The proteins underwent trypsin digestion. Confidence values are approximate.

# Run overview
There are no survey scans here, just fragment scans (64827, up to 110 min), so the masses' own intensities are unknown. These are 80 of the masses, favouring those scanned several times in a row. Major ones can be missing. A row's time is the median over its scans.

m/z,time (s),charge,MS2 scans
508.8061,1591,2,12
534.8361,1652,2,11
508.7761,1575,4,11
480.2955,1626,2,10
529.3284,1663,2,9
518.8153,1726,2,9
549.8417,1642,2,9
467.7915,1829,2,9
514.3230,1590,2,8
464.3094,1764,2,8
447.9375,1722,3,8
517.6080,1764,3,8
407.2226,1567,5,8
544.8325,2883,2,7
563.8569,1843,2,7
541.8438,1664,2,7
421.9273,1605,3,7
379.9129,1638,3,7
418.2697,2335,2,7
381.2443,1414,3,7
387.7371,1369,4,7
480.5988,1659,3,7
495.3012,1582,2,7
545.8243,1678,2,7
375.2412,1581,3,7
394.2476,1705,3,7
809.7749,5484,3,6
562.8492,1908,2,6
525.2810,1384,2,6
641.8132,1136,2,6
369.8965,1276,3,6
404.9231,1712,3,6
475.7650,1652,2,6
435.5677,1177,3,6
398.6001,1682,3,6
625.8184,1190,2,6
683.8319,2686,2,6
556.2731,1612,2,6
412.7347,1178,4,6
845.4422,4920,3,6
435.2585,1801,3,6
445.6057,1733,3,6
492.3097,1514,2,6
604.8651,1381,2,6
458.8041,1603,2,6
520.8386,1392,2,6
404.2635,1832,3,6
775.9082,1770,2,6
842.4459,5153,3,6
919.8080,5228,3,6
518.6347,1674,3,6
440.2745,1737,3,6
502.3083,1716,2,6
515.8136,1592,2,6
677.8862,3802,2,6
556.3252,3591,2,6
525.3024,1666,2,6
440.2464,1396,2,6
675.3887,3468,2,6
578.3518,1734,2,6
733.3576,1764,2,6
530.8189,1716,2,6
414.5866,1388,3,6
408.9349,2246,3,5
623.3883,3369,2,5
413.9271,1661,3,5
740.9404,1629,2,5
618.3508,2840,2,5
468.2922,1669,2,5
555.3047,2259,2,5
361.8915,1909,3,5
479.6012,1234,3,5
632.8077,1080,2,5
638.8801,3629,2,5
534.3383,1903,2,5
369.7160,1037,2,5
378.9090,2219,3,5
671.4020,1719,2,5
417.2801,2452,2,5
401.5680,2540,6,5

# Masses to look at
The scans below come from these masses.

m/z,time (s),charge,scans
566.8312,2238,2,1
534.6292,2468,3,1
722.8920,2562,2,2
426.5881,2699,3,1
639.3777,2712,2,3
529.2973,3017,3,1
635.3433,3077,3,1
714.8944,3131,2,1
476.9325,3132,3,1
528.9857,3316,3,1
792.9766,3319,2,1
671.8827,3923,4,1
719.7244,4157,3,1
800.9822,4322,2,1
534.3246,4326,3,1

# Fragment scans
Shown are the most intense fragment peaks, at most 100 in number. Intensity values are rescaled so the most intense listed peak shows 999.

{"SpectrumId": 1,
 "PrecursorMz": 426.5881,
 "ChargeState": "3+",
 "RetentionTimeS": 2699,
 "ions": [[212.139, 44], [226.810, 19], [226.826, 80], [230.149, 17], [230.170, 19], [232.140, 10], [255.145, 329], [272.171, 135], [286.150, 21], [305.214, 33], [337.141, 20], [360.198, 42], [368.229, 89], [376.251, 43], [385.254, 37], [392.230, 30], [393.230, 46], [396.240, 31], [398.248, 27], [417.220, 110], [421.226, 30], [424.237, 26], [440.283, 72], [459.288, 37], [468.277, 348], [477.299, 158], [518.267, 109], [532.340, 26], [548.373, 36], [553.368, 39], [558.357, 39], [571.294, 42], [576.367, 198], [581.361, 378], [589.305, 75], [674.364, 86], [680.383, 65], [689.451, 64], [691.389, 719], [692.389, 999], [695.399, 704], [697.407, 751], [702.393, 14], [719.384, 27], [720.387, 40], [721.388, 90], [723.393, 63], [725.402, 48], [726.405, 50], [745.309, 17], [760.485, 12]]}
Best candidate: (tmtpro)-ATVLATGGAGR (99%)
Fragment matches: y2 at 232.140, y4 at 360.198, y5 at 417.220, y6 at 518.267, y7 at 589.305, y8 at 702.393, b1 at 376.251, b2 at 477.299, b3 at 576.367, b4 at 689.451, b5 at 760.485, y3-NH3 at 286.150, y7-H2O at 571.294, y9-H2O 2+ at 392.230, b2-H2O at 459.288, b3-H2O at 558.357, a3 at 548.373, whole tag at 305.214

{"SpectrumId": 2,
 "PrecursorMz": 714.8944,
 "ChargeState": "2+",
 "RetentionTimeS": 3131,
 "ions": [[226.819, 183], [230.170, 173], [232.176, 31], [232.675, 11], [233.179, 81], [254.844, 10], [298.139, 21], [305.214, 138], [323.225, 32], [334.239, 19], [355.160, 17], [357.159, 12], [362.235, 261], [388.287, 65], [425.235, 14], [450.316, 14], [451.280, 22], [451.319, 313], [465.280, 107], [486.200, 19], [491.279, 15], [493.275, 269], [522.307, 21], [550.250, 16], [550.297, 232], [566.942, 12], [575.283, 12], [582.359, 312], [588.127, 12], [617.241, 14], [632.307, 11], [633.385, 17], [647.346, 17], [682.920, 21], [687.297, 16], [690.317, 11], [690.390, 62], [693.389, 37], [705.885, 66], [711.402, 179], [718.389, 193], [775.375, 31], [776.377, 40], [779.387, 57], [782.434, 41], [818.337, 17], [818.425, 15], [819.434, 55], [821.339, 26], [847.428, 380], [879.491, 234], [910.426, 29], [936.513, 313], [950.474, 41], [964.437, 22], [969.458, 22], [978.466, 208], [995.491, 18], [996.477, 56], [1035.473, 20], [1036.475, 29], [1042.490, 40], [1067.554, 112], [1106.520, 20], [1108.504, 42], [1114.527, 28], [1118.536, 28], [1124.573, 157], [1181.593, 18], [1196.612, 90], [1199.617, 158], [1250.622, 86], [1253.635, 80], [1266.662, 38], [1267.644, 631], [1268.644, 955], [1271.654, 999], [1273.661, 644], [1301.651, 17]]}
Best candidate: (tmtpro)-GMGPAEMK(tmtpro) (99%)
Fragment matches: y1 at 451.319, y2 at 582.359, y3 at 711.402, y4 at 782.434, y5 at 879.491, y6 at 936.513, y7 at 1067.554, b1 at 362.235, b2 at 493.275, b3 at 550.297, b4 at 647.346, b5 at 718.389, b6 at 847.428, b7 at 978.466, y3-H2O at 693.389, a1 at 334.239, a2 at 465.280, a3 at 522.307, a5 at 690.390, a6 at 819.434, a7 at 950.474, p-H2O 2+ at 705.885, PAE internal at 298.139, GPAE internal at 355.160, MGPA internal at 357.159, whole tag at 305.214

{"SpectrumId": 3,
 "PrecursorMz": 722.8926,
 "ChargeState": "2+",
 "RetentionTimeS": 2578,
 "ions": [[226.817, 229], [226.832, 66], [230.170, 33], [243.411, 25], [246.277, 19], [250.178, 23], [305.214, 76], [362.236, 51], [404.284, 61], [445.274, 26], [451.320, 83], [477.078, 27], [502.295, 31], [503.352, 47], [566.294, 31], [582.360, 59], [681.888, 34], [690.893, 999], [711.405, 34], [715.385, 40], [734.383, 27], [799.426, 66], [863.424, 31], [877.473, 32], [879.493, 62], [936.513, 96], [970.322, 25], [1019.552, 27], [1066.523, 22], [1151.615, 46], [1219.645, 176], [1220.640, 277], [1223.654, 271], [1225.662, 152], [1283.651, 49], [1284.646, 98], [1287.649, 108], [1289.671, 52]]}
Against scan 2, the neutral mass is about 16.00 Da heavier. The peaks in common include scan 2's b1, y1, y2, y3, y5 and y6. Moved by the same mass: that scan's b3 to 566.294, b5 to 734.383, b6 to 863.424.
Best candidate: (tmtpro)-GM(ox)GPAEMK(tmtpro) (90%)
Fragment matches: y1 at 451.320, y2 at 582.360, y3 at 711.405, y5 at 879.493, y6 at 936.513, b1 at 362.236, b3 at 566.294, b5 at 734.383, b6 at 863.424, y7-CH4SO at 1019.552, y7-NH3 at 1066.523, b2-CH4SO at 445.274, b3-CH4SO at 502.295, b6-CH4SO at 799.426, p-CH4SO 2+ at 690.893, whole tag at 305.214

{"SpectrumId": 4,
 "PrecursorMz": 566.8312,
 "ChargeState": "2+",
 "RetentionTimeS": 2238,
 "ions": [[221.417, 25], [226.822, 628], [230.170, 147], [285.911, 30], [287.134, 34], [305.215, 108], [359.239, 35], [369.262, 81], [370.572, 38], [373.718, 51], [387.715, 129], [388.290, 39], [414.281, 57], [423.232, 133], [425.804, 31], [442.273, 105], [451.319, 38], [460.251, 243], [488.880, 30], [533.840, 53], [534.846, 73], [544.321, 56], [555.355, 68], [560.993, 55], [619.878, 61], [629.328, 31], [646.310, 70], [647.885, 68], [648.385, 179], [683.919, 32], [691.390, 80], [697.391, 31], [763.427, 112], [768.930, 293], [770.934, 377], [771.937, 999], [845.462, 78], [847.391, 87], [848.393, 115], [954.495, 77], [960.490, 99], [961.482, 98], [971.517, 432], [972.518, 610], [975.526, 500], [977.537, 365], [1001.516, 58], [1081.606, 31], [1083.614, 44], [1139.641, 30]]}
Best candidate: (tmtpro)-HFGQAIR (90%)
Fragment matches: y3 at 359.239, y5 at 544.321, y6 at 691.390, b1 at 442.273, b4 2+ at 387.715, b5 at 845.462, b5 2+ at 423.232, a1 at 414.281, whole tag at 305.215

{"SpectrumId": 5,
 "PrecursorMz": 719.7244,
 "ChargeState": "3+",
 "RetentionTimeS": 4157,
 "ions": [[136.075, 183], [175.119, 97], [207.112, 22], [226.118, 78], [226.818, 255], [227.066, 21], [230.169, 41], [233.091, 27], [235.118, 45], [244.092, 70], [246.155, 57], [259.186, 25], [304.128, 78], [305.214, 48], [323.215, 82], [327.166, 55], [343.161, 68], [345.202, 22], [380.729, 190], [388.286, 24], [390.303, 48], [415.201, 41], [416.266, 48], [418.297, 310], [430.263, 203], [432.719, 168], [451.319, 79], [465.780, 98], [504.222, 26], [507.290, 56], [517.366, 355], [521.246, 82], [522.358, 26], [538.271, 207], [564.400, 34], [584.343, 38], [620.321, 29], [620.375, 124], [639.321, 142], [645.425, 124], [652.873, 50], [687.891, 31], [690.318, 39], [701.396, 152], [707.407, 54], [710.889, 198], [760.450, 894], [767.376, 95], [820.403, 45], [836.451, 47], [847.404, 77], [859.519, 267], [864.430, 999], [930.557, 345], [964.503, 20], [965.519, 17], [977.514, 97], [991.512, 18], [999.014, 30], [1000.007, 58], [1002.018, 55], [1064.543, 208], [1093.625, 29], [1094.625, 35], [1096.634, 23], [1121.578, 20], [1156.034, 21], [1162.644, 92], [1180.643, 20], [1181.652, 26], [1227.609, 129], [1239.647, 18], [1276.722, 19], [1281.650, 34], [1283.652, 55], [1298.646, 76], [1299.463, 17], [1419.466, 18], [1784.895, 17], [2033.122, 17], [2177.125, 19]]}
Best candidate: (tmtpro)-LVQDVAYSLPQTPHER (99%)
Fragment matches: y1 at 175.119, y4 at 538.271, y5 at 639.321, y6 at 767.376, y7 at 864.430, y7 2+ at 432.719, y8 at 977.514, y9 at 1064.543, y10 at 1227.609, y11 at 1298.646, b1 at 418.297, b2 at 517.366, b3 at 645.425, b4 at 760.450, b5 at 859.519, b6 at 930.557, b7 at 1093.625, b8 at 1180.643, y4-NH3 at 521.246, y7-NH3 at 847.404, b8-H2O at 1162.644, a1 at 390.303, PQ internal at 226.118, PH internal at 235.118, QD internal at 244.092, PQT internal at 327.166, VQD internal at 343.161, PQTPHE internal at 690.318, imm(Y) at 136.075, whole tag at 305.214, b7 iso1 at 1094.625, b8 iso1 at 1181.652

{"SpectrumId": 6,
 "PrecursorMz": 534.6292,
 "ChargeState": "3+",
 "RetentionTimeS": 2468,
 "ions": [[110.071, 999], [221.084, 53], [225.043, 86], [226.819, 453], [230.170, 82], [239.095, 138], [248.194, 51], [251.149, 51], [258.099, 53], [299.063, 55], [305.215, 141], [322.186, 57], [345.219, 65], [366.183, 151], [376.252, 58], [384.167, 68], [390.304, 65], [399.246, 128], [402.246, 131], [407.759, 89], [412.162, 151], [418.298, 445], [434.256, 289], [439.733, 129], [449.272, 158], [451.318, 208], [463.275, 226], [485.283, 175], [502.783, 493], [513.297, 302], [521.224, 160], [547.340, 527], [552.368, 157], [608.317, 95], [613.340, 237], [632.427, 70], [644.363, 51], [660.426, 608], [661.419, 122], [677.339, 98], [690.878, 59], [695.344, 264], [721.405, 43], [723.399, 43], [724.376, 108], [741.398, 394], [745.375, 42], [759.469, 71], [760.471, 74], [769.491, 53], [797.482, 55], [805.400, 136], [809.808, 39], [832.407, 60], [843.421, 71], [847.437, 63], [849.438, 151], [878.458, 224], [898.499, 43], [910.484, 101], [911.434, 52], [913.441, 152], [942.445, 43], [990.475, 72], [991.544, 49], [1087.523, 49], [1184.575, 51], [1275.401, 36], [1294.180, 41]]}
Best candidate: (tmtpro)-EIIHQQM(ox)GGLR (99%)
Fragment matches: y4 at 402.246, y6 at 677.339, y7 at 805.400, b1 at 434.256, b2 at 547.340, b3 at 660.426, b4 at 797.482, b4 2+ at 399.246, b5 2+ at 463.275, y5-CH4SO at 485.283, y6-CH4SO at 613.340, y7-CH4SO at 741.398, y8-CH4SO at 878.458, y9-CH4SO at 991.544, a3 at 632.427, a4 at 769.491, p-CH4SO 3+ at 513.297, imm(H) at 110.071, whole tag at 305.215

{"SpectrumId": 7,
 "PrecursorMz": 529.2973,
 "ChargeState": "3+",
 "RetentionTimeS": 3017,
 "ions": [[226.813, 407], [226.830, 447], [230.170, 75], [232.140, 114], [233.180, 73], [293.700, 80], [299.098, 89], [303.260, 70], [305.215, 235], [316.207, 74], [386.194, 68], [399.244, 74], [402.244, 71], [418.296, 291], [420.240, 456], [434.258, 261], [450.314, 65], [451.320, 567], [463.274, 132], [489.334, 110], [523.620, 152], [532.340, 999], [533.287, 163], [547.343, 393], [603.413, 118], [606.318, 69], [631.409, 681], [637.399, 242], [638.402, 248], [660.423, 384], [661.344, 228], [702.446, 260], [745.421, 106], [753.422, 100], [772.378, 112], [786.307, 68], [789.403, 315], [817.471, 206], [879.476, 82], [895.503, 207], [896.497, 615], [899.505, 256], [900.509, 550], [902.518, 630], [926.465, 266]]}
Compared with scan 6, this peptide measures about 16.00 Da lighter. Shared peaks include that scan's b1, b2, b3, b4 2+, b5 2+ and y4. Moved by the same mass: scan 6's y6 to 661.344, y7 to 789.403.
Best candidate: (tmtpro)-EIIHQQMGGLR (99%)
Fragment matches: y4 at 402.244, y5 at 533.287, y6 at 661.344, y7 at 789.403, y8 at 926.465, b1 at 434.258, b2 at 547.343, b3 at 660.423, b4 2+ at 399.244, b5 2+ at 463.274, y7-NH3 at 772.378, p-NH3 3+ at 523.620, whole tag at 305.215

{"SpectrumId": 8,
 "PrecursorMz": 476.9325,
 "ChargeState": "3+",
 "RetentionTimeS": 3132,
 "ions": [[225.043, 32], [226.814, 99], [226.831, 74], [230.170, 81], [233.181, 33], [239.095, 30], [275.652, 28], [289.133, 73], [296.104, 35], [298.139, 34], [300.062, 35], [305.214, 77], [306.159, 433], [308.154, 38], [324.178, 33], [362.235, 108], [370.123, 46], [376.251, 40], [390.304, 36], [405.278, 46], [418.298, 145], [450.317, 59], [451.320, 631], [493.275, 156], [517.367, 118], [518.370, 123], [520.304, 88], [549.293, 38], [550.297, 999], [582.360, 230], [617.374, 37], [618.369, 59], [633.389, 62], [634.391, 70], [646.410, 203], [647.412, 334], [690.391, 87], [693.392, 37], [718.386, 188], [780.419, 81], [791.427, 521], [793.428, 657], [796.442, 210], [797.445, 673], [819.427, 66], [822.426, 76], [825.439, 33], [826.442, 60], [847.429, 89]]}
Same neutral mass as scan 2, in a different charge state and at about the same time. Recurring here: scan 2's b1, b2, b3, b5, b6, y1 and y2.
Best candidate: (tmtpro)-GMGPAEMK(tmtpro) (99%)
Fragment matches: y1 at 451.320, y2 at 582.360, b1 at 362.235, b2 at 493.275, b3 at 550.297, b5 at 718.386, b6 at 847.429, y3-H2O at 693.392, a5 at 690.391, PAE internal at 298.139, whole tag at 305.214

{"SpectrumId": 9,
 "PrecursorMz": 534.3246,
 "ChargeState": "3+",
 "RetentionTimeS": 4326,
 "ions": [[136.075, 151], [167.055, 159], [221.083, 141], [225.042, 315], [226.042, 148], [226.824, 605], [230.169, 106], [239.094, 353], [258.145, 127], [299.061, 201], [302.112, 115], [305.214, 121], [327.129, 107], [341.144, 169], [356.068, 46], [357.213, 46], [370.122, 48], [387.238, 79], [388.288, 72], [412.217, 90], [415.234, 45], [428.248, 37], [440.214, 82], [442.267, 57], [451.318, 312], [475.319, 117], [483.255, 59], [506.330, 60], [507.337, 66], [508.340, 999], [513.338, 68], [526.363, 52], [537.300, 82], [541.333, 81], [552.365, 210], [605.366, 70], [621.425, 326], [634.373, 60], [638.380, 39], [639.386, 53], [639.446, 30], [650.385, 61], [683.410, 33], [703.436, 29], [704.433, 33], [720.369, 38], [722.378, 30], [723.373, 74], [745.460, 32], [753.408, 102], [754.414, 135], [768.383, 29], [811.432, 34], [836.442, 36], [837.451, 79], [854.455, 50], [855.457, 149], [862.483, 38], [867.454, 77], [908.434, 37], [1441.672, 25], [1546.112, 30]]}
Best candidate: TGVVLAPDGGILGK(tmtpro) (99%)
Fragment matches: y1 at 451.318, y2 at 508.340, y3 at 621.425, b3 at 258.145, b4 at 357.213, b6 at 541.333, b7 at 638.380, b8 at 753.408, b10 at 867.454, a6 at 513.338, PDGG internal at 327.129, APDG internal at 341.144, PDGGI internal at 440.214, whole tag at 305.214

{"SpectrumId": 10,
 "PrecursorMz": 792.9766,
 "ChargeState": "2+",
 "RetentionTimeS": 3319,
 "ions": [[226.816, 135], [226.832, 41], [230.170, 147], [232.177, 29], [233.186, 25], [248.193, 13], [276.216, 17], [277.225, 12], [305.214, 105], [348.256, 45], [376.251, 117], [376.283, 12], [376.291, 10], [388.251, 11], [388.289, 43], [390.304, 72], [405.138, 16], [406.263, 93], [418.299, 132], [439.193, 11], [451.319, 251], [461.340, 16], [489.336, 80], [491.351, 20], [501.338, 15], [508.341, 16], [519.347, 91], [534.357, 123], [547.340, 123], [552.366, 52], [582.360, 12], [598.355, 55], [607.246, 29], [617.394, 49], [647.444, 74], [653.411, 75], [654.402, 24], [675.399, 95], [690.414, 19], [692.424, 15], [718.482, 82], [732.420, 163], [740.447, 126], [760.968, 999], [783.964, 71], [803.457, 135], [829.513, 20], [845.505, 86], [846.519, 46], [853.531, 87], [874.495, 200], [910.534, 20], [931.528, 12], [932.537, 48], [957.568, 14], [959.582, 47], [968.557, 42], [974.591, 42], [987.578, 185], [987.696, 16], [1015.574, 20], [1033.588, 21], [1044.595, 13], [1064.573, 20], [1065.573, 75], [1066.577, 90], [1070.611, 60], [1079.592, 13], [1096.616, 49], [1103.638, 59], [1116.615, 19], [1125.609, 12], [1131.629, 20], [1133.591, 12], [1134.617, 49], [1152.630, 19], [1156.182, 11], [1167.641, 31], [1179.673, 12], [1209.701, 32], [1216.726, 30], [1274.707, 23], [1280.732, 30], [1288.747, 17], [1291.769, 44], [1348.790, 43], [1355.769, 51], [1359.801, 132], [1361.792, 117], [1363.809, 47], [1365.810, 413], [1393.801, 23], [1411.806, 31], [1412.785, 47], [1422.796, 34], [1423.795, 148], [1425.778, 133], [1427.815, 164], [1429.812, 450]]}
Best candidate: (tmtpro)-AIQDISTTK(tmtpro) (99%)
Fragment matches: y1 at 451.319, y2 at 552.366, y3 at 653.411, y4 at 740.447, y5 at 853.531, y6 at 968.557, y7 at 1096.616, y8 at 1209.701, b1 at 376.251, b2 at 489.336, b3 at 617.394, b4 at 732.420, b5 at 845.505, b6 at 932.537, b7 at 1033.588, y2-H2O at 534.357, y7-NH3 at 1079.592, b7-H2O at 1015.574, b8-H2O at 1116.615, a1 at 348.256, a2 at 461.340, p-H2O 2+ at 783.964, whole tag at 305.214

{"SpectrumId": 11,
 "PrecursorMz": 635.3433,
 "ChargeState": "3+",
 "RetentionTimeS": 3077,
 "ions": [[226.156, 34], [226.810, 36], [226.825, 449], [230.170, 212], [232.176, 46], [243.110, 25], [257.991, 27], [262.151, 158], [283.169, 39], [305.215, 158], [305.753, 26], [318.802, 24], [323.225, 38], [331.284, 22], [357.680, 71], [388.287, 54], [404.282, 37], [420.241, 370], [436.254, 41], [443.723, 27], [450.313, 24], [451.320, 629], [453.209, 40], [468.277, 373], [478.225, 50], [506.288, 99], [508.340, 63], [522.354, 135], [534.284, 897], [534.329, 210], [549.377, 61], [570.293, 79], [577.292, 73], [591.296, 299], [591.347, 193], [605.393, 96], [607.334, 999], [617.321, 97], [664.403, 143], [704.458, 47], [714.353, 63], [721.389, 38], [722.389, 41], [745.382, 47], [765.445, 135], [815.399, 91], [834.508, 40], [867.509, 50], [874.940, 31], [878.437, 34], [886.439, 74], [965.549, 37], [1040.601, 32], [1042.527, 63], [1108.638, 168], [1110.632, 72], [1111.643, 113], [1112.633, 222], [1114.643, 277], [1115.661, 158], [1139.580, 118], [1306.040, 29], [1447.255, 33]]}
Best candidate: (tmtpro)-YPVTPGVATHVTDSR (99%)
Fragment matches: y2 at 262.151, y4 at 478.225, y5 at 577.292, y6 at 714.353, y6 2+ at 357.680, y7 at 815.399, y8 at 886.439, y8 2+ at 443.723, y10 at 1042.527, y11 at 1139.580, y11 2+ at 570.293, b1 at 468.277, b3 at 664.403, b4 at 765.445, whole tag at 305.215

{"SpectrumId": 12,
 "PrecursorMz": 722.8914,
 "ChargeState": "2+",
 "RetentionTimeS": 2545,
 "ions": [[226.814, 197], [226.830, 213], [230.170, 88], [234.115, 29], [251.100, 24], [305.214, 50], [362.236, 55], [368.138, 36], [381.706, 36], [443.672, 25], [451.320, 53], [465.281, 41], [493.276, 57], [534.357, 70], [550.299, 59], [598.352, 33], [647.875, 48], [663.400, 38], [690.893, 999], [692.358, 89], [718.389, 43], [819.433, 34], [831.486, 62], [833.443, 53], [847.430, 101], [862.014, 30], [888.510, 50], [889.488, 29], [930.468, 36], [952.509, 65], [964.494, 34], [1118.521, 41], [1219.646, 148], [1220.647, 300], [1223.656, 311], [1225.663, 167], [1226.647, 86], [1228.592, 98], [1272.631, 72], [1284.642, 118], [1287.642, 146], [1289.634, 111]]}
Relative to scan 8, the neutral mass is about 15.99 Da heavier. Recurring here: scan 8's b1, b2, b3, b5, b6 and y1. Moved by the same mass: scan 8's y2 to 598.352.
Best candidate: (tmtpro)-GMGPAEM(ox)K(tmtpro) (90%)
Fragment matches: y1 at 451.320, y2 at 598.352, y6 at 952.509, b1 at 362.236, b2 at 493.276, b3 at 550.299, b5 at 718.389, b6 at 847.430, y2-CH4SO at 534.357, y3-CH4SO at 663.400, y5-CH4SO at 831.486, y6-CH4SO at 888.510, b7-CH4SO at 930.468, a2 at 465.281, a6 at 819.433, p-CH4SO 2+ at 690.893, whole tag at 305.214

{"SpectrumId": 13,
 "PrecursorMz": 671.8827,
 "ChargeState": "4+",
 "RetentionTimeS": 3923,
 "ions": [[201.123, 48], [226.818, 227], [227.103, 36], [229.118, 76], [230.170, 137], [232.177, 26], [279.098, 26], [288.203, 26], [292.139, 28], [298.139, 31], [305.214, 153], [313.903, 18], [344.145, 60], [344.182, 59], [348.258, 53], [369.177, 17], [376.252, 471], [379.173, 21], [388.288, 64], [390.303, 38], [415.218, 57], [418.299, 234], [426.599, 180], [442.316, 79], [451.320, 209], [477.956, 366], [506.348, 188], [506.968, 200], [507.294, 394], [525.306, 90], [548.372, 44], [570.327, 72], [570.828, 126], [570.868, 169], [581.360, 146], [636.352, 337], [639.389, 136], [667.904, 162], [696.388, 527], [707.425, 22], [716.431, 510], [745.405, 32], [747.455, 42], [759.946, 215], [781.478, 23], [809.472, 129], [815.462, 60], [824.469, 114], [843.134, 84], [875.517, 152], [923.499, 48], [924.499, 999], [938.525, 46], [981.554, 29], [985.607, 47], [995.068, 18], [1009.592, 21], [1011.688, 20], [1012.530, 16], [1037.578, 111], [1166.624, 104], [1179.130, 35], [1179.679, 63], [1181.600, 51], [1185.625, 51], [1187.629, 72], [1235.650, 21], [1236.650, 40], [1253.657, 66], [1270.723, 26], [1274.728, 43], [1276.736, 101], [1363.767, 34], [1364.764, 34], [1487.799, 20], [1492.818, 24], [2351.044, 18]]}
Best candidate: (tmtpro)-LYDLDIESPGHEQK(tmtpro)K(tmtpro) (99%)
Fragment matches: y1 at 451.320, y2 2+ at 442.316, y3 at 1011.688, y3 2+ at 506.348, y4 2+ at 570.868, y5 2+ at 639.389, y5 3+ at 426.599, y6 2+ at 667.904, y7 2+ at 716.431, y7 3+ at 477.956, y8 2+ at 759.946, y8 3+ at 506.968, y9 2+ at 824.469, y11 2+ at 938.525, y12 2+ at 995.068, b1 at 418.299, b2 at 581.360, b3 at 696.388, b4 at 809.472, b5 at 924.499, b6 at 1037.578, b7 at 1166.624, b8 at 1253.657, b14 3+ at 745.405, y7-H2O 2+ at 707.425, y9-H2O 2+ at 815.462, b8-H2O at 1235.650, a1 at 390.303, a4 at 781.478, a6 at 1009.592, DL-CO internal at 201.123, DL internal at 229.118, YD internal at 279.098, PGH internal at 292.139, DLD internal at 344.145, SPGH internal at 379.173, whole tag at 305.214

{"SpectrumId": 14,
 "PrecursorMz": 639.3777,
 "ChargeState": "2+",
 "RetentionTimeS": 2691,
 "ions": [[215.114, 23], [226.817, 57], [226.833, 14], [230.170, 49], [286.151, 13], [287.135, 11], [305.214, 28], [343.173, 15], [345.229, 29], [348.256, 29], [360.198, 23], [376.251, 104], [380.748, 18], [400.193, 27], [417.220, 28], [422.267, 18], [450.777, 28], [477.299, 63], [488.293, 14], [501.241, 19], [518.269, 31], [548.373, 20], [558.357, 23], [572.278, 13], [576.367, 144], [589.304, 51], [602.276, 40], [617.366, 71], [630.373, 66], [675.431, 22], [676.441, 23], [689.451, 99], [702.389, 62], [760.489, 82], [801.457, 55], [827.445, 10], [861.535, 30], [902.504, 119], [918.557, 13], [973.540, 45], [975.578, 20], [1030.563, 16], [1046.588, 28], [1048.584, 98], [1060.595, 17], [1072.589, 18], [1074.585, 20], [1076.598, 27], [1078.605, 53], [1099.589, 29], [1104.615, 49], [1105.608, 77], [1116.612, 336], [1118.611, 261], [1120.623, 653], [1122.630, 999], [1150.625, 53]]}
The same neutral mass as scan 1, in a different charge state and at about the same time. Recurring here: scan 1's b3, b4, b5, y4, y5, y6, y7 and y8.
Best candidate: (tmtpro)-ATVLATGGAGR (99%)
Fragment matches: y4 at 360.198, y5 at 417.220, y6 at 518.269, y7 at 589.304, y8 at 702.389, y9 at 801.457, y10 at 902.504, b1 at 376.251, b2 at 477.299, b3 at 576.367, b4 at 689.451, b5 at 760.489, b6 at 861.535, b7 at 918.557, b8 at 975.578, y2-NH3 at 215.114, y3-NH3 at 286.151, y4-NH3 at 343.173, y5-NH3 at 400.193, y6-NH3 at 501.241, y7-NH3 at 572.278, b3-H2O at 558.357, a1 at 348.256, a3 at 548.373, p-H2O 2+ at 630.373, ATGG internal at 287.135, whole tag at 305.214

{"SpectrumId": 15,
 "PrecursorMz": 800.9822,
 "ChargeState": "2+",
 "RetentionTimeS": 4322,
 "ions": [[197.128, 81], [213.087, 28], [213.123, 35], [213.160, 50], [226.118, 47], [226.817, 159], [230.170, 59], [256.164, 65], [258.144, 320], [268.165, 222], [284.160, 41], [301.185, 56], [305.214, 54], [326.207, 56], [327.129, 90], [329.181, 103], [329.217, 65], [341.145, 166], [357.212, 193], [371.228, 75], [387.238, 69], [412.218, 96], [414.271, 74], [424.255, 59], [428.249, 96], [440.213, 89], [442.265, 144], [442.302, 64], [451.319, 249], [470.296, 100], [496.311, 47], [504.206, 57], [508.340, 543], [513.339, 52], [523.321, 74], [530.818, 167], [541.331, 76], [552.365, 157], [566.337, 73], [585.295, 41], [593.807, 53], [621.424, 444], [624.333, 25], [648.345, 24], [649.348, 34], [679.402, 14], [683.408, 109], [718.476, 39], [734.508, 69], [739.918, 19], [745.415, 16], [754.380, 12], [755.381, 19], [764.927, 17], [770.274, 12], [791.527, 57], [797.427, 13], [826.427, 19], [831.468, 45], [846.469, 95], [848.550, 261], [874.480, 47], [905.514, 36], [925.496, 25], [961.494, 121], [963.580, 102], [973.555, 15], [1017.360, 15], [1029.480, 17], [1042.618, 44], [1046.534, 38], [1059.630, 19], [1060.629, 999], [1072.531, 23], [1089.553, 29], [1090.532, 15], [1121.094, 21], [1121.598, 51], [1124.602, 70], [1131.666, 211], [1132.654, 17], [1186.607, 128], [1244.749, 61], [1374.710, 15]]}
Same neutral mass as scan 9, at another charge and at about the same time. Recurring here: that scan's b3, b4, b6, y1, y2 and y3.
Best candidate: TGVVLAPDGGILGK(tmtpro) (99%)
Fragment matches: y1 at 451.319, y2 at 508.340, y3 at 621.424, y4 at 734.508, y5 at 791.527, y6 at 848.550, y7 at 963.580, y8 at 1060.629, y8 2+ at 530.818, y9 at 1131.666, y9 2+ at 566.337, y10 at 1244.749, b3 at 258.144, b4 at 357.212, b5 at 470.296, b6 at 541.331, y8-H2O at 1042.618, b6-H2O at 523.321, a4 at 329.217, a5 at 442.302, a6 at 513.339, PD internal at 213.087, VL internal at 213.160, GVV internal at 256.164, PDGG internal at 327.129, APDG internal at 341.145, PDGGI internal at 440.213, whole tag at 305.214

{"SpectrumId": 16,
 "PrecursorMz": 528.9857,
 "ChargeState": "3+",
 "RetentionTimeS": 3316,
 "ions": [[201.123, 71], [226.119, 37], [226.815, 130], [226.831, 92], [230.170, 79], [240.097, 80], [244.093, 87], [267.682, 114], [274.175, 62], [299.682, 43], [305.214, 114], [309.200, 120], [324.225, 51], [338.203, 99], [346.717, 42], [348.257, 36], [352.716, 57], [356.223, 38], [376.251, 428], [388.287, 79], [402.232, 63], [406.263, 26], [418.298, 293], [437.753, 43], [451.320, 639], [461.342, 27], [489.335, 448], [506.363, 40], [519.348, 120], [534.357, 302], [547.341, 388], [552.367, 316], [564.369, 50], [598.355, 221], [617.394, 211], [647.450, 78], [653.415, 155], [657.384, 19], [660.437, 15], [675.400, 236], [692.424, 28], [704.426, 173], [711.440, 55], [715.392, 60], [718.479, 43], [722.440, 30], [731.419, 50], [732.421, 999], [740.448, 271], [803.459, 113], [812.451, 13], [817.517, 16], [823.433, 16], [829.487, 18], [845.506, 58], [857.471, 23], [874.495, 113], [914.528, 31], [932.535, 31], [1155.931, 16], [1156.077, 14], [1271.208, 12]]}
The same neutral mass as scan 10, at another charge and at about the same time. Shared peaks include that scan's b3, b4, b5, b6, y1, y2, y3 and y4.
Best candidate: (tmtpro)-AIQDISTTK(tmtpro) (99%)
Fragment matches: y1 at 451.320, y2 at 552.367, y3 at 653.415, y4 at 740.448, b1 at 376.251, b2 at 489.335, b3 at 617.394, b4 at 732.421, b5 at 845.506, b6 at 932.535, y2-H2O at 534.357, y2-H2O 2+ at 267.682, y4-H2O at 722.440, b4-NH3 at 715.392, b6-H2O at 914.528, a1 at 348.257, a2 at 461.342, a4 at 704.426, IS internal at 201.123, QD internal at 244.093, whole tag at 305.214

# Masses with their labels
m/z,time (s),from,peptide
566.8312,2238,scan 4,(tmtpro)-HFGQAIR
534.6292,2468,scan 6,(tmtpro)-EIIHQQM(ox)GGLR
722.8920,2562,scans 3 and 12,(tmtpro)-GMGPAEM(ox)K(tmtpro)
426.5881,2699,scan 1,(tmtpro)-ATVLATGGAGR
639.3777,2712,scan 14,(tmtpro)-ATVLATGGAGR
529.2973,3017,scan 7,(tmtpro)-EIIHQQMGGLR
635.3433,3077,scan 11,(tmtpro)-YPVTPGVATHVTDSR
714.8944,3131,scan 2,(tmtpro)-GMGPAEMK(tmtpro)
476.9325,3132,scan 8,(tmtpro)-GMGPAEMK(tmtpro)
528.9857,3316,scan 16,(tmtpro)-AIQDISTTK(tmtpro)
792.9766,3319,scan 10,(tmtpro)-AIQDISTTK(tmtpro)
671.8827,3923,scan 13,(tmtpro)-LYDLDIESPGHEQK(tmtpro)K(tmtpro)
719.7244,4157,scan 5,(tmtpro)-LVQDVAYSLPQTPHER
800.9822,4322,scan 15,TGVVLAPDGGILGK(tmtpro)
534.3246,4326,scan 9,TGVVLAPDGGILGK(tmtpro)